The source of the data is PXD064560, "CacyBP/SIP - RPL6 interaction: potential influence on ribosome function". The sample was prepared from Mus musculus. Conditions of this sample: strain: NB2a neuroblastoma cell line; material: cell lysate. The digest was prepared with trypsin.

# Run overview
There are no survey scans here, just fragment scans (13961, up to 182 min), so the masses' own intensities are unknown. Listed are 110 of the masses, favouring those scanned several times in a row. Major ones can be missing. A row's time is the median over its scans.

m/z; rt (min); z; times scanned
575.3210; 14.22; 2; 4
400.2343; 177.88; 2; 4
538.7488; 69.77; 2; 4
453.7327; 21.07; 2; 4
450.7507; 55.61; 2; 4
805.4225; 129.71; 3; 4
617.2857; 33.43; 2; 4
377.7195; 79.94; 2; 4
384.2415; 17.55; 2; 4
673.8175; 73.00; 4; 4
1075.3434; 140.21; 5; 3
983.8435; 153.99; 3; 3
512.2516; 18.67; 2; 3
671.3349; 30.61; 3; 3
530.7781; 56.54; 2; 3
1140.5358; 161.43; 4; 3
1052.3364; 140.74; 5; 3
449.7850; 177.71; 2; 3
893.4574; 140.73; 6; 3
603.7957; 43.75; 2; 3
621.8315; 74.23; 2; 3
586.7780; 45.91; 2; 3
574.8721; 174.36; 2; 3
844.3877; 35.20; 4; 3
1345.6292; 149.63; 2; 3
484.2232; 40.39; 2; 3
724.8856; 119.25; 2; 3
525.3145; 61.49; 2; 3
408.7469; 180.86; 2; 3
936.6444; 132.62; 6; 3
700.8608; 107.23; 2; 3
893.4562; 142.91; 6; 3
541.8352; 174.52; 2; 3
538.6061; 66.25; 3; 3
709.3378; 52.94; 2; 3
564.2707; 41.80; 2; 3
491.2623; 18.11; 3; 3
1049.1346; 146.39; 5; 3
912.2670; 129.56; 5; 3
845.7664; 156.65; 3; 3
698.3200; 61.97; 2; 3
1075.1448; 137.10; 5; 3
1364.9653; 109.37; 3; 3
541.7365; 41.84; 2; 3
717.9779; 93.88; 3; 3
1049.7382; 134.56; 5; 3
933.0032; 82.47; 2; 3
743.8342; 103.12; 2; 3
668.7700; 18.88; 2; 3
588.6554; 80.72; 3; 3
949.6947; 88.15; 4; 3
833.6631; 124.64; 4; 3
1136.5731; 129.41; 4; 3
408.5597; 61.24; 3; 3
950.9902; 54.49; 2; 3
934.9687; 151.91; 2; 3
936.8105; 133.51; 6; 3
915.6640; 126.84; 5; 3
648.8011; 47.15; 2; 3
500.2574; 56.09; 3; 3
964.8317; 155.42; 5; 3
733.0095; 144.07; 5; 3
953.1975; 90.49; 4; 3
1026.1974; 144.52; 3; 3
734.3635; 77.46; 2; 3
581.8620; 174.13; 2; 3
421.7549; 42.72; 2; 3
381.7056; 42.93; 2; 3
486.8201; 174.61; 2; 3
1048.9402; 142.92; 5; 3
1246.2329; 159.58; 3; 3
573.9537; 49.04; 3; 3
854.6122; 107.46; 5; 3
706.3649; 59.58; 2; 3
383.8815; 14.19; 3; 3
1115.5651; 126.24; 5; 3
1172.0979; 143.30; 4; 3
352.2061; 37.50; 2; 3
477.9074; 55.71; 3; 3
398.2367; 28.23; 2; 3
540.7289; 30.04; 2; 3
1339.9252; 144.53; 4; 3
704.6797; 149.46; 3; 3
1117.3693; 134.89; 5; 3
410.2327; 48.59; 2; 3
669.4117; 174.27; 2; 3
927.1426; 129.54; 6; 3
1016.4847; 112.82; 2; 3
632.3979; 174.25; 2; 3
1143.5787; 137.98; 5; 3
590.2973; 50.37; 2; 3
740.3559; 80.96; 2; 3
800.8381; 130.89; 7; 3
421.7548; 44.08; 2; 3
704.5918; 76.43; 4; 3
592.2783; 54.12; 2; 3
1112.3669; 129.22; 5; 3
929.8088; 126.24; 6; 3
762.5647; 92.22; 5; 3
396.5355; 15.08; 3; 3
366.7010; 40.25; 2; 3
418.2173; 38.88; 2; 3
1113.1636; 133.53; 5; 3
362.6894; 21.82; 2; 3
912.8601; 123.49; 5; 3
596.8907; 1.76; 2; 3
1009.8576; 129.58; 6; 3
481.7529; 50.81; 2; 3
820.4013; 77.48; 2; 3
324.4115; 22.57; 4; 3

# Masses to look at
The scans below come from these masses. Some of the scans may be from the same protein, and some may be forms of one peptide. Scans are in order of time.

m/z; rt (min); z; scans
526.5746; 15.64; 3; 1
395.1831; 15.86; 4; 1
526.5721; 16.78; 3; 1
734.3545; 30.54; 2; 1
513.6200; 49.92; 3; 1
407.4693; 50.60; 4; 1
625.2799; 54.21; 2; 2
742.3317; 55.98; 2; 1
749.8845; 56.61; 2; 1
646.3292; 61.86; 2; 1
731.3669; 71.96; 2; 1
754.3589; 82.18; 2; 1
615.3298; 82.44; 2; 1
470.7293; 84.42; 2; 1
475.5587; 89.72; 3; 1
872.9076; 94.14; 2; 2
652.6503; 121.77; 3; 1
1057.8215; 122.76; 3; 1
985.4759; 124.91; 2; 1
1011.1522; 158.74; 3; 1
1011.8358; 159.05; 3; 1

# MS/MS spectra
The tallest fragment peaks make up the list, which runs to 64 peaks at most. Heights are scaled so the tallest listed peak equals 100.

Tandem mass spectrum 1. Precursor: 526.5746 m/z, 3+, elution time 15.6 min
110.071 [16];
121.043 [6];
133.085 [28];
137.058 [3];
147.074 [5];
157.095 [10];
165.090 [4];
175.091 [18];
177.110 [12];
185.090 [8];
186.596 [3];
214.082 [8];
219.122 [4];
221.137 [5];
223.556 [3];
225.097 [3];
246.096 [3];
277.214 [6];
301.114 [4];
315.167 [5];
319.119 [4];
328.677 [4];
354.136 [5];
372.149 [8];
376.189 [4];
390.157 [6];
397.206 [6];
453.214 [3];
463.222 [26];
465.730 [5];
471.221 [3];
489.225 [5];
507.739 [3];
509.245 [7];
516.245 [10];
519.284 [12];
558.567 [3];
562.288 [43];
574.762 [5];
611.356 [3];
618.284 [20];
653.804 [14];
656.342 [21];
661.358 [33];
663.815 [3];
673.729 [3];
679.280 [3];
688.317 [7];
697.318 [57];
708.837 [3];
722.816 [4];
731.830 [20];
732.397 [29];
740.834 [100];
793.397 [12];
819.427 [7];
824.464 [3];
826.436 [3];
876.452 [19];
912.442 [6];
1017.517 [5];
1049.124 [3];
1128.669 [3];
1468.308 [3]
Peaks accounted for: y5 (519.284), y6 +H (656.342), y6++ (328.677), y7 +H (793.397), y7++ (397.206), y8++ +H (465.730), y9++ +S (509.245), y10++ +M (574.762), y11++ +S (618.284), y12++ +A (653.804), y13++ +S (697.318), y14++ +S (740.834), b2 +PS (185.090), y8-H2O (912.442), y13-H2O++ (688.317), y14-H2O++ (731.830), a2 (157.095), int SH (225.097), imm. H (110.071)
Best candidate: PSSASMSHHHSSGLR [99%]

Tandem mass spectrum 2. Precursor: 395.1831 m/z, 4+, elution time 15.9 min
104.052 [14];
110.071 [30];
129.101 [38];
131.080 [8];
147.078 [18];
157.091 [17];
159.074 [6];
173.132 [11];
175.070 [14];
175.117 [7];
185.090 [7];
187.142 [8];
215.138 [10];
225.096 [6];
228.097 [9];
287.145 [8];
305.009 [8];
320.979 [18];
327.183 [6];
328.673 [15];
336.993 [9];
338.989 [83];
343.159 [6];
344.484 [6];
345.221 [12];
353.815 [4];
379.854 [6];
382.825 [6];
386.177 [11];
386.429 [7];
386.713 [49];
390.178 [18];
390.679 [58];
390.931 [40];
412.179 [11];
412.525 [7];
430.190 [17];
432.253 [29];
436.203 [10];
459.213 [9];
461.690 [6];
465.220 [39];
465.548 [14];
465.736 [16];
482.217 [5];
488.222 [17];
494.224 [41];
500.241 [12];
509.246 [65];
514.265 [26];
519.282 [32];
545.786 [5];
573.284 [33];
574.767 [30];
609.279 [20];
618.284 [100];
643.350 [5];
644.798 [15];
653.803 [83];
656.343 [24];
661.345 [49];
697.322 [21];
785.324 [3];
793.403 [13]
Same neutral mass as scan 1, at another charge and at about the same time. Shared peaks include scan 1's y6++, y7, y8++, y9++, y10++, y11++, y12++ and y13++.
Peaks accounted for: y1 +R (175.117), y3 +GL (345.221), y4 +S (432.253), y5 +S (519.282), y6 +H (656.343), y6++ (328.673), y7 +H (793.403), y8++ +H (465.736), y9++ +S (509.246), y10++ +M (574.767), y11++ +S (618.284), y11+++ (412.525), y12++ +A (653.803), y12+++ (436.203), y13++ +S (697.322), y13+++ (465.220), y14+++ +S (494.224), b2 +PS (185.090), b4 +SA (343.159), b5 +S (430.190), b8 +MSH (785.324), b9++ +H (461.690), b10+++ +H (353.815), b11+++ +S (382.825), y9-H2O++ (500.241), y11-H2O++ (609.279), y12-H2O++ (644.798), b5-H2O (412.179), prec-H2O++++ (390.679), prec-NH3++++ (390.931), int SA-CO (131.080), int SA (159.074), int SS (175.070), int SH (225.096), imm. M (104.052), imm. H (110.071)
Best candidate: PSSASMSHHHSSGLR [99%]

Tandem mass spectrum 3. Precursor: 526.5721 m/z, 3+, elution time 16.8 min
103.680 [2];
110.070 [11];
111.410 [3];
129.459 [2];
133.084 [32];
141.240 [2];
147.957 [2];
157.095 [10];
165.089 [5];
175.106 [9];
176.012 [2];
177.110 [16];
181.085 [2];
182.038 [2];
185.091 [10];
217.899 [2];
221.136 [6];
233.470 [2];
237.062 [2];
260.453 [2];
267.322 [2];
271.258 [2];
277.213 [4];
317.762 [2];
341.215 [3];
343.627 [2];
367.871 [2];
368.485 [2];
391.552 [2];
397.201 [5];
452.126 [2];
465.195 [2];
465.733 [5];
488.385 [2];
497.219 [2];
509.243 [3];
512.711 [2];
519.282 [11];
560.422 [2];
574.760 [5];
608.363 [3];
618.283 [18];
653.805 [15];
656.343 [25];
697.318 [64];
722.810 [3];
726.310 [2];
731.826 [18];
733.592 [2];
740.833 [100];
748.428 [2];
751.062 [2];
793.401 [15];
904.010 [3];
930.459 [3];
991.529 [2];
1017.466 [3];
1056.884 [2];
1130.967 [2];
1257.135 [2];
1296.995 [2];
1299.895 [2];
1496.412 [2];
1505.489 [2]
Same precursor as scan 1. Recurring here: scan 1's y6, y7, y7++, y8++, y11++, y12++, y13++ and y14++.
Peaks accounted for: y5 (519.282), y6 +H (656.343), y7 +H (793.401), y7++ (397.201), y8 +H (930.459), y8++ (465.733), y11++ +SMS (618.283), y12++ +A (653.805), y13++ +S (697.318), y14++ +S (740.833), b2 +PS (185.091), y14-H2O++ (731.826), a2 (157.095), imm. H (110.070)
Best candidate: PSSASMSHHHSSGLR [99%]

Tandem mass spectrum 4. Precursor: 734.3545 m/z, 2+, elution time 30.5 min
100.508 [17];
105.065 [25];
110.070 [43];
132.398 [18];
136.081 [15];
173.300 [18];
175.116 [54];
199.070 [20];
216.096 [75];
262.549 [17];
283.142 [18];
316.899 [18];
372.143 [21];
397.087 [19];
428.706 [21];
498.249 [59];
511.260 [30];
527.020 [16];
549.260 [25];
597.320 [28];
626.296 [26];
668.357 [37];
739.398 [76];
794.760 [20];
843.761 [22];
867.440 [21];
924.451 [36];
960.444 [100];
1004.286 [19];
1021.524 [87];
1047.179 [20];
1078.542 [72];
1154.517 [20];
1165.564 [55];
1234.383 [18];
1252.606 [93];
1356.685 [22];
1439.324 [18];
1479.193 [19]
Peaks accounted for: y1 +R (175.116), y3 +WH (498.249), y4 +V (597.320), y5 +A (668.357), y6 +A (739.398), y7 +Q (867.440), y9 +PG (1021.524), y9++ (511.260), y10 +G (1078.542), y11 +S (1165.564), y12 +S (1252.606), b2 +SQ (216.096), b2-NH3 (199.070), b4-H2O (372.143), imm. H (110.070)
Best candidate: SQSSGPGQAAVWHR [99%]

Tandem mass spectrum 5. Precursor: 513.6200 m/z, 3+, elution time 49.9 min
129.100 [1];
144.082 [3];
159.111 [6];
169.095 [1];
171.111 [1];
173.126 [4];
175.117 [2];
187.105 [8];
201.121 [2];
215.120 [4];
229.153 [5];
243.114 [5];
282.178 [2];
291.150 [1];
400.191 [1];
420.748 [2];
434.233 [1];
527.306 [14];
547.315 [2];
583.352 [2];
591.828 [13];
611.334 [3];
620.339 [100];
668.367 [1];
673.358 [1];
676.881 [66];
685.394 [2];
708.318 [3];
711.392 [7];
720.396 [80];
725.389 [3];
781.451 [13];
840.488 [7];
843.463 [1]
Peaks accounted for: y1 +R (175.117), y4 +TAS (434.233), y5 +L (547.315), y8 +PPV (840.488), y8++ (420.748), y10++ +GR (527.306), y11++ +E (591.828), y12++ +G (620.339), y13++ +L (676.881), y14++ +S (720.396), b2 +VS (187.105), y12-H2O++ (611.334), y13-NH3++ (668.367), y14-H2O++ (711.392), b2-H2O (169.095), b3-H2O (282.178), a2 (159.111), int LG (171.111), int SL-CO (173.126), int SL (201.121), int GEGR (400.191)
Best candidate: VSLGEGRPPVLTASR [99%]

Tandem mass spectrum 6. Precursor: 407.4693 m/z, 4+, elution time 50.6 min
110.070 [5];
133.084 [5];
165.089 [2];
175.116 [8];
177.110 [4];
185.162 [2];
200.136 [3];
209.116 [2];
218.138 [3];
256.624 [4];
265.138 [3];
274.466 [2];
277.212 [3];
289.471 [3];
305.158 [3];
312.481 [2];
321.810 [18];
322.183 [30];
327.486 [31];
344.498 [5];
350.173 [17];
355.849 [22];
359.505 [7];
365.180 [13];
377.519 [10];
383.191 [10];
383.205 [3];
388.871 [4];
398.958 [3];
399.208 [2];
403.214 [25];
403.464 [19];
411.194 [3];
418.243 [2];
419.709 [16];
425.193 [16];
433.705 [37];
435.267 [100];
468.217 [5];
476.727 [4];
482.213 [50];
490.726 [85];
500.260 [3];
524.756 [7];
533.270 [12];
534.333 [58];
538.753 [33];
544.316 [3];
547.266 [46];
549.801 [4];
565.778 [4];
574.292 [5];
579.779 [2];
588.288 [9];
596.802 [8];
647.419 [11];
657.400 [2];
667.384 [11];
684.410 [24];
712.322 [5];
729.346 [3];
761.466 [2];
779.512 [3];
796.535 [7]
Peaks accounted for: y1 +R (175.116), y2 +F (322.183), y3 +L (435.267), y3++ (218.138), y4 +V (534.333), y5 +L (647.419), y6 +N (761.466), y9++ +AEH (549.801), y12+++ +RED (500.260), b4++ (265.138), b6 +AE (729.346), b6++ (365.180), b7++ +H (433.705), b7+++ (289.471), b8++ +N (490.726), b8+++ (327.486), b9++ +L (547.266), b10++ +V (596.802), y2-NH3 (305.158), y3-NH3 (418.243), b4-NH3++ (256.624), b6-NH3 (712.322), b7-NH3++ (425.193), b8-NH3++ (482.213), b9-NH3++ (538.753), b10-NH3++ (588.288), prec-NH3++++ (403.214), imm. H (110.070), prec-NH3++++ iso1 (403.464)
Best candidate: KREDAEHNLVLFR [99%]

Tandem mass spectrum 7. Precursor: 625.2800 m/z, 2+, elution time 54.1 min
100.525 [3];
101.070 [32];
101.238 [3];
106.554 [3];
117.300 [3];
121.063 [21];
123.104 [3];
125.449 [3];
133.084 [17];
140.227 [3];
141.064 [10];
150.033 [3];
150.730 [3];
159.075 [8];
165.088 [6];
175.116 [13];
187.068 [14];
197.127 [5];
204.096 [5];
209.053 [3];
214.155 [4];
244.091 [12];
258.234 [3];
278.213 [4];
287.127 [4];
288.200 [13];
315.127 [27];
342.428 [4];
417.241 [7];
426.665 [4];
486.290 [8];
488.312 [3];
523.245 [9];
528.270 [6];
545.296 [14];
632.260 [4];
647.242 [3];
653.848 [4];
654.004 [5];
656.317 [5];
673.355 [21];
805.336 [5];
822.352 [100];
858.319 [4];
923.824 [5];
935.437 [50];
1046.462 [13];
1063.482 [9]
Peaks accounted for: y1 +R (175.116), y2 +L (288.200), y3 +E (417.241), y4 +Q (545.296), y5 +Q (673.355), y6 +C[Methylthio] (822.352), y7 +L (935.437), y8 +Q (1063.482), b2 +AD (187.068), b3 +Q (315.127), y4-NH3 (528.270), y6-NH3 (805.336), y8-NH3 (1046.462), y8-H2O++ (523.245), a2 (159.075), a3 (287.127), int DQ (244.091), imm. Q (101.070)
Best candidate: ADQLC[Methylthio]QQELR [99%]

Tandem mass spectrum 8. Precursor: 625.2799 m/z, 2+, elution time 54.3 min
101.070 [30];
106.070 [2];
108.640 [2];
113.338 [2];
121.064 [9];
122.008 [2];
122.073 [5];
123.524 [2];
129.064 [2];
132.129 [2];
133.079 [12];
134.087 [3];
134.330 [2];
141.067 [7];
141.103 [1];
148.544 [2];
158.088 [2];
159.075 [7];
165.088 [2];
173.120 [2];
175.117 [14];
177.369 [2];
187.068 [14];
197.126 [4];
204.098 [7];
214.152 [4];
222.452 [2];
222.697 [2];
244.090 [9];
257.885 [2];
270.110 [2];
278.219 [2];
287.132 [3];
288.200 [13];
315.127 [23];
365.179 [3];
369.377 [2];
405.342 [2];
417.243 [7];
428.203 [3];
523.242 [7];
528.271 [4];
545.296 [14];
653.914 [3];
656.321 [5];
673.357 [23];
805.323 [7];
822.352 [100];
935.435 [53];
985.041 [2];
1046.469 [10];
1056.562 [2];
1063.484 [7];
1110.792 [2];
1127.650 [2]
The same precursor as scan 7 and at about the same time. The peaks in common include scan 7's y1, y2, y3, y4, y5, y6, y7 and y8.
Peaks accounted for: y1 +R (175.117), y2 +L (288.200), y3 +E (417.243), y4 +Q (545.296), y5 +Q (673.357), y6 +C[Methylthio] (822.352), y7 +L (935.435), y8 +Q (1063.484), b2 +AD (187.068), b3 +Q (315.127), b4 +L (428.203), y1-NH3 (158.088), y4-NH3 (528.271), y5-NH3 (656.321), y6-NH3 (805.323), y8-NH3 (1046.469), y8-H2O++ (523.242), a2 (159.075), a3 (287.132), int DQ (244.090), imm. Q (101.070)
Best candidate: ADQLC[Methylthio]QQELR [99%]

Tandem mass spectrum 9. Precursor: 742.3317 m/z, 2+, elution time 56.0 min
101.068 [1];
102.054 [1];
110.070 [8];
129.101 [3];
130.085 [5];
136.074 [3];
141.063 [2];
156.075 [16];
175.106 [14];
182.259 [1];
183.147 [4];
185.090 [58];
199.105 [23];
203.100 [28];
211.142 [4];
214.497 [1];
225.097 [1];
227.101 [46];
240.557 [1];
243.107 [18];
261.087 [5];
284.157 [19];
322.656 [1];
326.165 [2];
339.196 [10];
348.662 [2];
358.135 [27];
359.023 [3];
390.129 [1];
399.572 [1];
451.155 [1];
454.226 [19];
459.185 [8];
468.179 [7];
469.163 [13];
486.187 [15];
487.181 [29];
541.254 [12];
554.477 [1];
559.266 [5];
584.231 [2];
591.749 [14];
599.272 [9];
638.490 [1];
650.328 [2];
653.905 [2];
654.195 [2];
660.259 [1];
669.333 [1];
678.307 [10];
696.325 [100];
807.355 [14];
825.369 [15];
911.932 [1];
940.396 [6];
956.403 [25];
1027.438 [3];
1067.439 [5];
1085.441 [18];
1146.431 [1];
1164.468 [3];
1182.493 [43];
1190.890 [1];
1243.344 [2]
Peaks accounted for: y1 +H (156.075), y2 +S (243.107), y3 +D (358.135), y4 +Q (486.187), y5 +L (599.272), y6 +P (696.325), y6++ (348.662), y7 +E (825.369), y8 +M (956.403), y9 +E (1085.441), y10 +P (1182.493), y10++ (591.749), b2 +TT (203.100), y2-H2O (225.097), y4-H2O (468.179), y4-NH3 (469.163), y6-H2O (678.307), y7-H2O (807.355), y9-H2O (1067.439), y10-H2O (1164.468), b2-H2O (185.090), b3-H2O (284.157), a2 (175.106), int PL-CO (183.147), int PE-CO (199.105), int PL (211.142), int PE (227.101), int EM (261.087), int VPE (326.165), int PLQ (339.196), int EME (390.129), int PLQD (454.226), int PEME (487.181), int PLQDS (541.254), int PEMEP (584.231), imm. Q (101.068), imm. E (102.054), imm. H (110.070)
Best candidate: TTVPEMEPLQDSH [99%]

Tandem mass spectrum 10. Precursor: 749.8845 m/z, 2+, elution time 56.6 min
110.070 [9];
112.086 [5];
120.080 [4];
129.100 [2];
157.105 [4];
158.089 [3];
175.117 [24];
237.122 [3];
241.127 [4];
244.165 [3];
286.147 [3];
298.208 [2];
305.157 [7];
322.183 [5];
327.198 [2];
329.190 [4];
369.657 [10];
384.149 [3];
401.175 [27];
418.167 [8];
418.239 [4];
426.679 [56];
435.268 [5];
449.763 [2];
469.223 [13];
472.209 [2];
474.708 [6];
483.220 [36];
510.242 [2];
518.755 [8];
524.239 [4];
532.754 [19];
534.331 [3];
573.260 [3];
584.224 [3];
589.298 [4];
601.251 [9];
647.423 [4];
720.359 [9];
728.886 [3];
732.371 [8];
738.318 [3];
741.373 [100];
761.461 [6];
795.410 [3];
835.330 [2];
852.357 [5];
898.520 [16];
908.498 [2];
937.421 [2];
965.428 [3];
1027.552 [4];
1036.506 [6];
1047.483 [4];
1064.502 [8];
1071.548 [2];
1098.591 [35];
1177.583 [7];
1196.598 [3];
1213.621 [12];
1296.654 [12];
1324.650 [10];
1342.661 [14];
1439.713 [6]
Compared with scan 6, the neutral mass is about 128.09 Da lighter. Shared peaks include scan 6's y1, y2, y3, y4, y5 and y6. Shifted by that mass, divided by the ion's charge: that scan's b6 to 601.251 (b5 here), b7++ to 369.657 (b6++ here), b8++ to 426.679 (b7++ here), b9++ to 483.220 (b8++ here), b10++ to 532.754 (b9++ here).
Peaks accounted for: y1 +R (175.117), y2 +F (322.183), y3 +L (435.268), y4 +V (534.331), y5 +L (647.423), y6 +N (761.461), y7 +H (898.520), y7++ (449.763), y8 +E (1027.552), y9 +A (1098.591), y10 +D (1213.621), y11 +E (1342.661), b2 +RE (286.147), b3 +D (401.175), b4 +A (472.209), b5 +E (601.251), b6 +H (738.318), b6++ (369.657), b7 +N (852.357), b7++ (426.679), b8 +L (965.428), b8++ (483.220), b9 +V (1064.502), b9++ (532.754), b10 +L (1177.583), b10++ (589.298), b11 +F (1324.650), y1-H2O (157.105), y1-NH3 (158.089), y2-NH3 (305.157), y3-NH3 (418.239), y10-NH3 (1196.598), b3-NH3 (384.149), b5-NH3 (584.224), b7-NH3 (835.330), b7-NH3++ (418.167), b8-NH3++ (474.708), b9-NH3 (1047.483), b9-NH3++ (524.239), a5 (573.260), a9 (1036.506), a11 (1296.654), prec-NH3++ (741.373), int NLV (327.198), imm. H (110.070), imm. R-NH3 (112.086), imm. F (120.080)
Best candidate: REDAEHNLVLFR [99%]

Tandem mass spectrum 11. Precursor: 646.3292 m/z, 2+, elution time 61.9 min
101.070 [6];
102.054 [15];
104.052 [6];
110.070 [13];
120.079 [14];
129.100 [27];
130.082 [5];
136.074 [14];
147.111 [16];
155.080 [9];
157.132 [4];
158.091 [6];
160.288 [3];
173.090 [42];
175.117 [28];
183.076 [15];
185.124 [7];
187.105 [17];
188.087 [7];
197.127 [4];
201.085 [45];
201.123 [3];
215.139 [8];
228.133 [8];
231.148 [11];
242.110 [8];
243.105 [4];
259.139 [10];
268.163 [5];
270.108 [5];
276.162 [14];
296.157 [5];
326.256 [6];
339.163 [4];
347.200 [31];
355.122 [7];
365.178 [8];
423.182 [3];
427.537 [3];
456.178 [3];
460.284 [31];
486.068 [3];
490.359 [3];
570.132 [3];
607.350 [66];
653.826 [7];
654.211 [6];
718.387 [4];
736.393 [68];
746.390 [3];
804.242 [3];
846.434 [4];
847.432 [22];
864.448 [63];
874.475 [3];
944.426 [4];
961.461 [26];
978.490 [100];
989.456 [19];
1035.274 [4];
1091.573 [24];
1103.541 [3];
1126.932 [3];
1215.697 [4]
Peaks accounted for: y1 +R (175.117), y2 +T (276.162), y3 +A (347.200), y4 +L (460.284), y5 +F (607.350), y6 +E (736.393), y7 +Q (864.448), y8 +N (978.490), y9 +L (1091.573), b2 +EA (201.085), y1-NH3 (158.091), y2-NH3 (259.139), y6-H2O (718.387), y7-H2O (846.434), y8-NH3 (961.461), b2-H2O (183.076), b3-H2O (296.157), a1 (102.054), a2 (173.090), int LN (228.133), int NQ (243.105), imm. Q (101.070), imm. F (120.079)
Best candidate: EALNQEFLATR [99%]

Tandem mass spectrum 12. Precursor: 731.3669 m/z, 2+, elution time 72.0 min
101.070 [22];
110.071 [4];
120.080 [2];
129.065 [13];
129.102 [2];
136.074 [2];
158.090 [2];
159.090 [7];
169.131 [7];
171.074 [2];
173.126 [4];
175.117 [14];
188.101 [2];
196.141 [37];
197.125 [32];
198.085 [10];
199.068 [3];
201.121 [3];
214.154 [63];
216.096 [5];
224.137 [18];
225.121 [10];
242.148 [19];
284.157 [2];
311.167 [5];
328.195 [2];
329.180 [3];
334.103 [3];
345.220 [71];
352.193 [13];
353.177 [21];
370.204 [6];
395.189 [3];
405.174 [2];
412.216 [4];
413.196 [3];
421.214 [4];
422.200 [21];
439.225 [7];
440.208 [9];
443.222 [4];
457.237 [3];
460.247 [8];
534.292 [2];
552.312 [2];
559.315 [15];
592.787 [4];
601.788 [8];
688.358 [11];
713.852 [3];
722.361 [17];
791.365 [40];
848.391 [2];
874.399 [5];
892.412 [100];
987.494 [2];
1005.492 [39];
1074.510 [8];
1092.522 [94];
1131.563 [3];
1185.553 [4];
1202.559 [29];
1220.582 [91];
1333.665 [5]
Peaks accounted for: y1 +R (175.117), y3 +GL (345.220), y4 +D (460.247), y5 +V (559.315), y6 +E (688.358), y7 +C (791.365), y8 +T (892.412), y9 +L (1005.492), y10 +S (1092.522), y11 +Q (1220.582), y12 +I (1333.665), b2 +QI (242.148), b3 +Q (370.204), b4 +S (457.237), y1-NH3 (158.090), y3-NH3 (328.195), y4-NH3 (443.222), y8-H2O (874.399), y10-H2O (1074.510), y11-H2O (1202.559), y11-H2O++ (601.788), b2-H2O (224.137), b2-NH3 (225.121), b3-H2O (352.193), b3-NH3 (353.177), b4-H2O (439.225), b4-NH3 (440.208), b5-H2O (552.312), a1 (101.070), a2 (214.154), prec-H2O++ (722.361), int SL-CO (173.126), int QS-CO (188.101), int QS-H2O (198.085), int SL (201.121), int QS (216.096), int IQS-H2O (311.167), int IQS (329.180), int TCE (334.103), int SLTC (405.174)
Best candidate: QIQSLTCEVDGLR [99%]

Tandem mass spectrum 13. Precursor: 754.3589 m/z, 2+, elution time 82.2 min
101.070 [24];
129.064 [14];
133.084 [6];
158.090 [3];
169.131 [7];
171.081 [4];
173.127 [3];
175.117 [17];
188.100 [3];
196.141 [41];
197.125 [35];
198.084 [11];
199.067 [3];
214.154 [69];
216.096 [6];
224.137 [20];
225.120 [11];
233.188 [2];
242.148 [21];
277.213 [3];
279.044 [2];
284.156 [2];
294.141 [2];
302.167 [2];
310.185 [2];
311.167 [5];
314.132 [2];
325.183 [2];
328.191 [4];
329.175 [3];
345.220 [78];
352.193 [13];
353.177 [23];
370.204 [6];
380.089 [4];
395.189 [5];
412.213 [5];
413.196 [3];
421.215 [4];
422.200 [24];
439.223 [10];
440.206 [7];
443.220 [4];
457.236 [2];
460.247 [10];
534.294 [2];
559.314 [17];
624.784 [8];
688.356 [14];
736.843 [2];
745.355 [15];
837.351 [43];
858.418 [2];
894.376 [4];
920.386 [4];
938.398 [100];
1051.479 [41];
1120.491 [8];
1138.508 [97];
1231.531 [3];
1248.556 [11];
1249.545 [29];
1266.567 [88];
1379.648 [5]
Relative to scan 12, the neutral mass is about 45.98 Da heavier. Recurring here: scan 12's b2, b3, b4, y1, y3, y4, y5 and y6. Shifted by that mass: scan 12's y7 to 837.351, y8 to 938.398, y9 to 1051.479, y10 to 1138.508, y11 to 1266.567.
Peaks accounted for: y1 +R (175.117), y3 +GL (345.220), y4 +D (460.247), y5 +V (559.314), y6 +E (688.356), y7 +C[Methylthio] (837.351), y8 +T (938.398), y9 +L (1051.479), y10 +S (1138.508), y11 +Q (1266.567), y12 +I (1379.648), b2 +QI (242.148), b3 +Q (370.204), b4 +S (457.236), y1-NH3 (158.090), y3-NH3 (328.191), y4-NH3 (443.220), y8-H2O (920.386), y10-H2O (1120.491), y11-H2O (1248.556), y11-NH3 (1249.545), y11-H2O++ (624.784), b2-H2O (224.137), b2-NH3 (225.120), b3-H2O (352.193), b3-NH3 (353.177), b4-H2O (439.223), b4-NH3 (440.206), a1 (101.070), a2 (214.154), prec-H2O++ (745.355), int QS-CO (188.100), int QS-H2O (198.084), int QS (216.096), int C[Methylthio]E (279.044), int SLT-H2O (284.156), int SLT (302.167), int TC[Methylthio]E (380.089)
Best candidate: QIQSLTC[Methylthio]EVDGLR [99%]

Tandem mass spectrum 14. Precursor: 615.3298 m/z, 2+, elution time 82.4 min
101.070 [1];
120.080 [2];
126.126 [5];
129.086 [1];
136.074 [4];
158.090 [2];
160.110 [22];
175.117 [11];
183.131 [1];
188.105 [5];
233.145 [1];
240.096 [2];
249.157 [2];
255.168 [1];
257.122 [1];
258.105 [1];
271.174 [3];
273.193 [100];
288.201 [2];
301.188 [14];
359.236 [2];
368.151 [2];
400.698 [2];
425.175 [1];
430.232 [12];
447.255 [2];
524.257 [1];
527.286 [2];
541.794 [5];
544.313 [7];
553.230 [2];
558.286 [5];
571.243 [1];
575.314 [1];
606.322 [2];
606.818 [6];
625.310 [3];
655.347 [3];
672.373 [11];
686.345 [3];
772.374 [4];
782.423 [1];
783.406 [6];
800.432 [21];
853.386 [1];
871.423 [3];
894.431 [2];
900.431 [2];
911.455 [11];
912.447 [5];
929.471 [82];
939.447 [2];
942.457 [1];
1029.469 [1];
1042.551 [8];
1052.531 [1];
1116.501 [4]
Peaks accounted for: y1 +R (175.117), y4 +QIQ (544.313), y5 +Q (672.373), y6 +Q (800.432), b4 (430.232), b5 +Q (558.286), b6 +Q (686.345), y1-NH3 (158.090), y4-NH3 (527.286), y5-NH3 (655.347), y6-NH3 (783.406), a1 (101.070), prec-H2O++ (606.322), prec-NH3++ (606.818)
Best candidate: QTSLQQQIQR [80%] / QTSLQQQQIR [10%]

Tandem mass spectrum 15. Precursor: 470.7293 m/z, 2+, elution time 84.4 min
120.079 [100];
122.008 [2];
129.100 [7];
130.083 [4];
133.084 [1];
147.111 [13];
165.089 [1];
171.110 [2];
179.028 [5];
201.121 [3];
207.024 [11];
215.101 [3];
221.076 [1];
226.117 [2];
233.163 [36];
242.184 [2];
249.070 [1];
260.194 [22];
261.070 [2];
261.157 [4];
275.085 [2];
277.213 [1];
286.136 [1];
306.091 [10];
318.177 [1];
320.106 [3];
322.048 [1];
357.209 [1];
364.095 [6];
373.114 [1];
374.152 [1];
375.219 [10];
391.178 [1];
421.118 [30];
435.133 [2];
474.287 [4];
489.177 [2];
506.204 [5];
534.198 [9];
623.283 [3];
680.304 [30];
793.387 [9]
Peaks accounted for: y1 +K (147.111), y2 +I (260.194), y3 +D (375.219), y4 +V (474.287), y5 +C[Methylthio] (623.283), y6 +G (680.304), y7 +L (793.387), b2 +FL (261.157), b3 +G (318.177), y1-H2O (129.100), y1-NH3 (130.083), y2-H2O (242.184), y3-H2O (357.209), a2 (233.163), int LG (171.110), int GC[Methylthio]-CO (179.028), int GC[Methylthio] (207.024), int VD (215.101), int C[Methylthio]V-CO (221.076), int C[Methylthio]V (249.070), int GC[Methylthio]V (306.091), int LGC[Methylthio] (320.106), int C[Methylthio]VD (364.095), int GC[Methylthio]VD (421.118), imm. F (120.079)
Best candidate: FLGC[Methylthio]VDIK [99%]

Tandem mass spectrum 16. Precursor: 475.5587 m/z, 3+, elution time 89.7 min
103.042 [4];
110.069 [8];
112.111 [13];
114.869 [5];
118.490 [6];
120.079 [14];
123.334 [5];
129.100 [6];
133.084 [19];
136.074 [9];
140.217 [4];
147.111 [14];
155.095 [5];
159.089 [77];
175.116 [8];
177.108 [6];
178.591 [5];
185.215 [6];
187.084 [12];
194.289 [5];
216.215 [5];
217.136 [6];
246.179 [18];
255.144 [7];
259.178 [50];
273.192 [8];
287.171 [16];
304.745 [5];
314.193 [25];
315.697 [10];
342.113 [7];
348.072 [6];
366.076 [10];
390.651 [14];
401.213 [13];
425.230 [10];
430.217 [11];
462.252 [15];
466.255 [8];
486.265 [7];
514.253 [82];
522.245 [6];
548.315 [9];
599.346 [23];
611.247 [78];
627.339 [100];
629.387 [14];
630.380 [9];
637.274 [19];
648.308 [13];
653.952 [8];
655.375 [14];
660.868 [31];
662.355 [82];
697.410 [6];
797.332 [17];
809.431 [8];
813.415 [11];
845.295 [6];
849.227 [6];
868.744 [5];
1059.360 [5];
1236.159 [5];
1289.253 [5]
Peaks accounted for: y1 +K (147.111), y2 +V (246.179), y4 +TD (462.252), y5 +C[Methylthio] (611.247), y6 +W (797.332), b4 (514.253), b5 +L (627.339), b6 +W (813.415), y1-H2O (129.100), y6-NH3++ (390.651), a4 (486.265), a5 (599.346), int C[Methylthio]TD (366.076), imm. W (159.089)
Best candidate: DRLELWC[Methylthio]TDVK as its M+1 isotope [99%]

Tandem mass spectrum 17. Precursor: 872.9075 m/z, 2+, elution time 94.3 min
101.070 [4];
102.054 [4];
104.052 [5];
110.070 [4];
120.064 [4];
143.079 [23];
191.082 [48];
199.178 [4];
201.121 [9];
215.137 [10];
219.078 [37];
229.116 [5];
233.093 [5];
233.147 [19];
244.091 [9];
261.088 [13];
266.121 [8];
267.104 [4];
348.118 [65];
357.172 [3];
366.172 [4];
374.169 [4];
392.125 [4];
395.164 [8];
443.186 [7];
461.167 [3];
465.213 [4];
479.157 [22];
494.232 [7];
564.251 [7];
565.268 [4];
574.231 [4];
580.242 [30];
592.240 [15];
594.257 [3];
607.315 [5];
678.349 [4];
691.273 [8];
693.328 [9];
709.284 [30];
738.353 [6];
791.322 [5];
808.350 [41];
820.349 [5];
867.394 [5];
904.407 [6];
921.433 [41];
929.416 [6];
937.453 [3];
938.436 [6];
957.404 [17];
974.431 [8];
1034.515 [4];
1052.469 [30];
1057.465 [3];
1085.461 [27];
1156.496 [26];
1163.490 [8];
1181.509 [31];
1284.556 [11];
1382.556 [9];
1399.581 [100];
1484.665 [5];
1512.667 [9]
Peaks accounted for: y1 +T (120.064), y2 +L (233.147), b2 +SM (219.078), b3 +E (348.118), b4 +M (479.157), b5 +L (592.240), b7 +VE (820.349), b8 +H (957.404), b9 +Q (1085.461), b10 +A (1156.496), b11 +Q (1284.556), b12 +D (1399.581), b13 +I (1512.667), y1-H2O (102.054), y2-H2O (215.137), b5-H2O (574.231), b12-NH3 (1382.556), a2 (191.082), a8 (929.416), a9 (1057.465), a13 (1484.665), int VE-CO (201.121), int VE (229.116), int ME-CO (233.093), int QD (244.091), int ME (261.088), int HQ (266.121), int EH (267.104), int QDI (357.172), int VEH (366.172), int EML (374.169), int MEM (392.125), int EHQ (395.164), int QAQD (443.186), int HQAQ (465.213), int VEHQ (494.232), imm. Q (101.070), imm. M (104.052), imm. H (110.070)
Best candidate: SMEMLVEHQAQDILT [99%]

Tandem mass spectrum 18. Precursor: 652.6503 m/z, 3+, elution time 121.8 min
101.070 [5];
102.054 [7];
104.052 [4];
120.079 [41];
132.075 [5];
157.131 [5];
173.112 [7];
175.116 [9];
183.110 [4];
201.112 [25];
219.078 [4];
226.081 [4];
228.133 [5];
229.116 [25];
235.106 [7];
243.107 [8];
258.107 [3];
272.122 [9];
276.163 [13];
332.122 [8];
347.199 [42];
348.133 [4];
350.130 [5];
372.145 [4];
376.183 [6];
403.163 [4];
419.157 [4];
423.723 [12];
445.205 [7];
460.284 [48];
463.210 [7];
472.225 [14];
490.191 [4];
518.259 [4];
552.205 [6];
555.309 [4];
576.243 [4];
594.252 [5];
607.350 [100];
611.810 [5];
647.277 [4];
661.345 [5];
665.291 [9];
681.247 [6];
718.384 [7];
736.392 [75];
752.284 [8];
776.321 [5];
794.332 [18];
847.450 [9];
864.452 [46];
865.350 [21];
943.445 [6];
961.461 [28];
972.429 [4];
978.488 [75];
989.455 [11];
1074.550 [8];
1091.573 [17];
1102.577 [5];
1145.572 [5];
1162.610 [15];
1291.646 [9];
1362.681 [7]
Compared with scan 11, this peptide measures about 664.29 Da heavier. The peaks in common include scan 11's y2, y3, y4, y5, y6, y7, y8 and y9.
Peaks accounted for: y1 +R (175.116), y2 +T (276.163), y3 +A (347.199), y4 +L (460.284), y5 +F (607.350), y6 +E (736.392), y7 +Q (864.452), y8 +N (978.488), y9 +L (1091.573), y10 +A (1162.610), y11 +E (1291.646), y12 +A (1362.681), b2 +LD (229.116), b3 +F (376.183), b4 +S (463.210), b5 +M (594.252), b6 +A (665.291), b7 +E (794.332), y6-H2O (718.384), y7-H2O++ (423.723), y8-NH3 (961.461), y9-NH3 (1074.550), y10-NH3 (1145.572), b4-H2O (445.205), b5-H2O (576.243), b6-H2O (647.277), b7-H2O (776.321), int SM (219.078), int LN (228.133), int FS (235.106), int NQ (243.107), int QE (258.107), int AEA (272.122), int MAE (332.122), int DFS (350.130), int NQE (372.145), int MAEA (403.163), int SMAE (419.157), int QEFL (518.259), imm. Q (101.070), imm. E (102.054), imm. M (104.052), imm. F (120.079)
Best candidate: LDFSMAEALNQEFLATR [99%]

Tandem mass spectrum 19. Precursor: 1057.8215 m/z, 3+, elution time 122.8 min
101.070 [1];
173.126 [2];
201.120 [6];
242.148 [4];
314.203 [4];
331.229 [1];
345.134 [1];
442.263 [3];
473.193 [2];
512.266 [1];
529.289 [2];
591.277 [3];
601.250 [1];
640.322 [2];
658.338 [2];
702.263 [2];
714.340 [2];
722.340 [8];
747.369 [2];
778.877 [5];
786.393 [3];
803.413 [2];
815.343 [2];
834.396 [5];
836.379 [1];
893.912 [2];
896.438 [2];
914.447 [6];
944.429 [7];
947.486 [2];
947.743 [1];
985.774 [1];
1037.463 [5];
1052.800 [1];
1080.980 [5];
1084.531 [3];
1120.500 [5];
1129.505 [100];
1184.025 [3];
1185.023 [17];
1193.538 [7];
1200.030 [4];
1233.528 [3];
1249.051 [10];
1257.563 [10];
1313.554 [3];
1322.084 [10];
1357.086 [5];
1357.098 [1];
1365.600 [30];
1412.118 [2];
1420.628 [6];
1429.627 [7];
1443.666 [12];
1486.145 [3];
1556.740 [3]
Peaks accounted for: y6 (591.277), y8 +GV (747.369), y9 +S (834.396), y10 +L (947.486), y11 +H (1084.531), y12 +C[Methylthio] (1233.528), y14 +PL (1443.666), y14++ (722.340), y15 +L (1556.740), y15++ (778.877), y16++ +D (836.379), y17++ +D (893.912), y18++ +T (944.429), y19++ +W (1037.463), y20++ +S (1080.980), y21++ +P (1129.505), y22++ +Q (1193.538), y23++ +Q (1257.563), y24++ +E (1322.084), y25++ +S (1365.600), y26++ +Q (1429.627), b2 +SL (201.120), b3 +L (314.203), b4 +Q (442.263), b5 +S (529.289), b6 +E (658.338), b7 +Q (786.393), b8 +Q (914.447), y21-H2O++ (1120.500), y22-NH3++ (1185.023), y23-NH3++ (1249.051), y24-NH3++ (1313.554), y25-NH3++ (1357.098), y26-H2O++ (1420.628), b5-NH3 (512.266), b6-H2O (640.322), b8-H2O (896.438), a2 (173.126), int LQ (242.148), int QSE (345.134), int QSEQ (473.193), int PSWTDD (702.263), imm. Q (101.070)
Best candidate: SLLQSEQQPSWTDDLPLC[Methylthio]HLSGVGSASNR [99%]

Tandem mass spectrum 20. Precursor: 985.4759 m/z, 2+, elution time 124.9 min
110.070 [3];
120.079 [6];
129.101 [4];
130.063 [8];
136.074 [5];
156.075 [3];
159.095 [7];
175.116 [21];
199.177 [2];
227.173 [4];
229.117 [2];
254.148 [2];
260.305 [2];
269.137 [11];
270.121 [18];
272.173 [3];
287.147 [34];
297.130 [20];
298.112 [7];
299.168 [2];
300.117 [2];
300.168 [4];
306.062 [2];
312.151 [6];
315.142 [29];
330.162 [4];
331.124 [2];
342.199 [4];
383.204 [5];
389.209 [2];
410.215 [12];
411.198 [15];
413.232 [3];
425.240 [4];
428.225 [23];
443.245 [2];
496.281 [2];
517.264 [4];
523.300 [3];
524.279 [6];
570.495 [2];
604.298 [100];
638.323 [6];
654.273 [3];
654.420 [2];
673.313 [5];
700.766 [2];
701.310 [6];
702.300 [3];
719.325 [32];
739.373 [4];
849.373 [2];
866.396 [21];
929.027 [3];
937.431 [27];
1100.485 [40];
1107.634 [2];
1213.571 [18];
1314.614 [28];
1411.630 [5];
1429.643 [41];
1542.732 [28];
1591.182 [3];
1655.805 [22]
Peaks accounted for: y1 +R (175.116), y3 +VD (389.209), y5 +GA (517.264), y6 +S (604.298), y7 +N[Deamidated] (719.325), y8 +F (866.396), y9 +A (937.431), y10 +Y (1100.485), y11 +L (1213.571), y12 +T (1314.614), y13 +D (1429.643), y14 +I (1542.732), y15 +L (1655.805), b2 +QW (315.142), b3 +L (428.225), y7-H2O (701.310), y7-NH3 (702.300), y8-NH3 (849.373), y13-H2O (1411.630), b2-H2O (297.130), b2-NH3 (298.112), b3-H2O (410.215), b3-NH3 (411.198), b4-H2O (523.300), b4-NH3 (524.279), b5-H2O (638.323), b6-H2O (739.373), a2 (287.147), int LI-CO (199.177), int LI (227.173), int ID (229.117), int WL-CO (272.173), int WL (300.168), int IDT-H2O (312.151), int IDT (330.162), int LID (342.199), int LIDT (443.245), imm. F (120.079), imm. Y (136.074)
Best candidate: QWLIDTLYAFN[Deamidated]SGAVDR [99%]

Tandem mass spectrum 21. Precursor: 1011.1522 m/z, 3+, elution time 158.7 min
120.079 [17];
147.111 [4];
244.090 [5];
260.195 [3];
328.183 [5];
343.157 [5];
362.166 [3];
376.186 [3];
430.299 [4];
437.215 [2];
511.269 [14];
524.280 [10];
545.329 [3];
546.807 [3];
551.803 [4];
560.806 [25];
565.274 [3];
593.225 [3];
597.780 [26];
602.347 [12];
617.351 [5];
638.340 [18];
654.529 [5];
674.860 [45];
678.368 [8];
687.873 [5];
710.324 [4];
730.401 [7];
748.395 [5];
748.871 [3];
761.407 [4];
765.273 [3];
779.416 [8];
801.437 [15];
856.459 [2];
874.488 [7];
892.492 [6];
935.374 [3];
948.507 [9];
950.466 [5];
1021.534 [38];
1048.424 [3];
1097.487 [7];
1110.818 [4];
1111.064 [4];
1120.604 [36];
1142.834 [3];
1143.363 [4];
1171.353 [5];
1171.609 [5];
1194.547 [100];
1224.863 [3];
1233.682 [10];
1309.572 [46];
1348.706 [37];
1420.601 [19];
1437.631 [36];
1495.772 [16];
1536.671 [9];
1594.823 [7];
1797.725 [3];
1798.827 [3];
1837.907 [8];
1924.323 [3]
Peaks accounted for: y1 +K (147.111), y2 +I (260.195), y4 +GL (430.299), y5 +D (545.329), y6 +G (602.347), y7 +Q (730.401), y8 +A (801.437), y9 +F (948.507), y10 +C[Methylthio] (1097.487), y11 +P (1194.547), y11++ (597.780), y12 +D (1309.572), y13 +Q (1437.631), y16 +DFV (1798.827), b4 (565.274), b5 +L (678.368), b6 +T (779.416), b7 +L (892.492), b8 +E (1021.534), b8++ (511.269), b9 +V (1120.604), b9++ (560.806), b10 +L (1233.682), b10++ (617.351), b11 +D (1348.706), b11++ (674.860), b12 +F (1495.772), b12++ (748.395), b13 +V (1594.823), b15 +QD (1837.907), y13-NH3 (1420.601), y13-H2O++ (710.324), b6-H2O (761.407), b7-H2O (874.488), b9-H2O++ (551.803), int QD (244.090), int VLD (328.183), int VQD (343.157), int DFV (362.166), imm. F (120.079)
Best candidate: LWHQLTLEVLDFVQDPC[Methylthio]FAQGDGLIK [90%]

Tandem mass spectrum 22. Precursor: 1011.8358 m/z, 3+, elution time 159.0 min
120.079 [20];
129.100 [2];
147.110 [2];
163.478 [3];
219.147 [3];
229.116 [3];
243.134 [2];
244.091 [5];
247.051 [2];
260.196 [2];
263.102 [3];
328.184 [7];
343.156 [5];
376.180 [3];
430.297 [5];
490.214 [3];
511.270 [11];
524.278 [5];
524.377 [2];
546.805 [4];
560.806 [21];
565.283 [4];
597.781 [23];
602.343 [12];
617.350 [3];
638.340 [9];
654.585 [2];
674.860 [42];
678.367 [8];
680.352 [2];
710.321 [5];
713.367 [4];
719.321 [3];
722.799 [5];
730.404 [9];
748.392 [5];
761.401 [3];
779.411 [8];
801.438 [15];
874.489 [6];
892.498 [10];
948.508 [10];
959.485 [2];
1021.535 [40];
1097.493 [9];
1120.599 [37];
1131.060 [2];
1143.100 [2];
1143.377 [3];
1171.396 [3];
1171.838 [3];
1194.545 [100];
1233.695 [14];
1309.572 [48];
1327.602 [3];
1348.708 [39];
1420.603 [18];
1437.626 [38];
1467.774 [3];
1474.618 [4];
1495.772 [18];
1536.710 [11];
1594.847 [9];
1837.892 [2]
Peaks accounted for: y1 +K (147.110), y2 +I (260.196), y4 +GL (430.297), y6 +GD (602.343), y7 +Q (730.404), y8 +A (801.438), y9 +F (948.508), y10 +C[Methylthio] (1097.493), y11 +P (1194.545), y11++ (597.781), y12 +D (1309.572), y13 +Q (1437.626), y13++ (719.321), y14 +V (1536.710), b4 (565.283), b5 +L (678.367), b6 +T (779.411), b7 +L (892.498), b8 +E (1021.535), b8++ (511.270), b9 +V (1120.599), b9++ (560.806), b10 +L (1233.695), b10++ (617.350), b11 +D (1348.708), b11++ (674.860), b12 +F (1495.772), b12++ (748.392), b13 +V (1594.847), y1-H2O (129.100), y7-NH3 (713.367), y13-NH3 (1420.603), y13-H2O++ (710.321), b6-H2O (761.401), b7-H2O (874.489), b16-NH3++ (959.485), int EV (229.116), int QD (244.091), int VLD (328.184), int VQD (343.156), int LDF (376.180), imm. F (120.079)
Best candidate: LWHQLTLEVLDFVQDPC[Methylthio]FAQGDGLIK as its M+2 isotope [99%]

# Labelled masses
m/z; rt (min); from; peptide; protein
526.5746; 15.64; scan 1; PSSASMSHHHSSGLR; Prph
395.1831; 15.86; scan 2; PSSASMSHHHSSGLR; Prph
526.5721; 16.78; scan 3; PSSASMSHHHSSGLR; Prph
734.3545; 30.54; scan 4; SQSSGPGQAAVWHR; Psmd13
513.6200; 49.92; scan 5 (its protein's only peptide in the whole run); VSLGEGRPPVLTASR; Armc8 (rests on one peptide)
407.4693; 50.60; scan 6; KREDAEHNLVLFR; Prph
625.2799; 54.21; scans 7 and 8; ADQLC[Methylthio]QQELR; Prph
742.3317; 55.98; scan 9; TTVPEMEPLQDSH; Prph
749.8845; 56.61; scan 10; REDAEHNLVLFR; Prph
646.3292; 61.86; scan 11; EALNQEFLATR; Prph
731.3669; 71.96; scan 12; QIQSLTCEVDGLR; Prph
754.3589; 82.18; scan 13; QIQSLTC[Methylthio]EVDGLR; Prph
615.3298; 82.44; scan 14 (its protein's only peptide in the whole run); QTSLQQQIQR (uncertain); Cep295, if the peptide is right (rests on one peptide)
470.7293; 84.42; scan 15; FLGC[Methylthio]VDIK; Psmd13
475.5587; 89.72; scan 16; DRLELWC[Methylthio]TDVK as its M+1 isotope; Psmd13
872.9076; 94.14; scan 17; SMEMLVEHQAQDILT; Psmd13
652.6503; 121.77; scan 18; LDFSMAEALNQEFLATR; Prph
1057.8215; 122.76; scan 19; SLLQSEQQPSWTDDLPLC[Methylthio]HLSGVGSASNR; Tab1
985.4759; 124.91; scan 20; QWLIDTLYAFN[Deamidated]SGAVDR; Psmd13
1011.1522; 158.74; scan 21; LWHQLTLEVLDFVQDPC[Methylthio]FAQGDGLIK; Psmd13
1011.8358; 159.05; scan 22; LWHQLTLEVLDFVQDPC[Methylthio]FAQGDGLIK as its M+2 isotope; Psmd13

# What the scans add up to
- Scans 1, 2, 3, 6, 7, 8, 9, 10, 11, 12, 13 and 18: 8 peptides of Peripherin (Prph, P15331). These scans cover residues 2-16, 82-98, 144-153, 193-205, 322-334 and 425-437 of its 475 residues.
- Scans 4, 15, 16, 17, 20, 21 and 22: 6 peptides of 26S proteasome non-ATPase regulatory subunit 13 (Psmd13, Q9WVJ2). These scans cover residues 11-24, 33-58, 179-186, 231-247 and 351-376 of its 376 residues.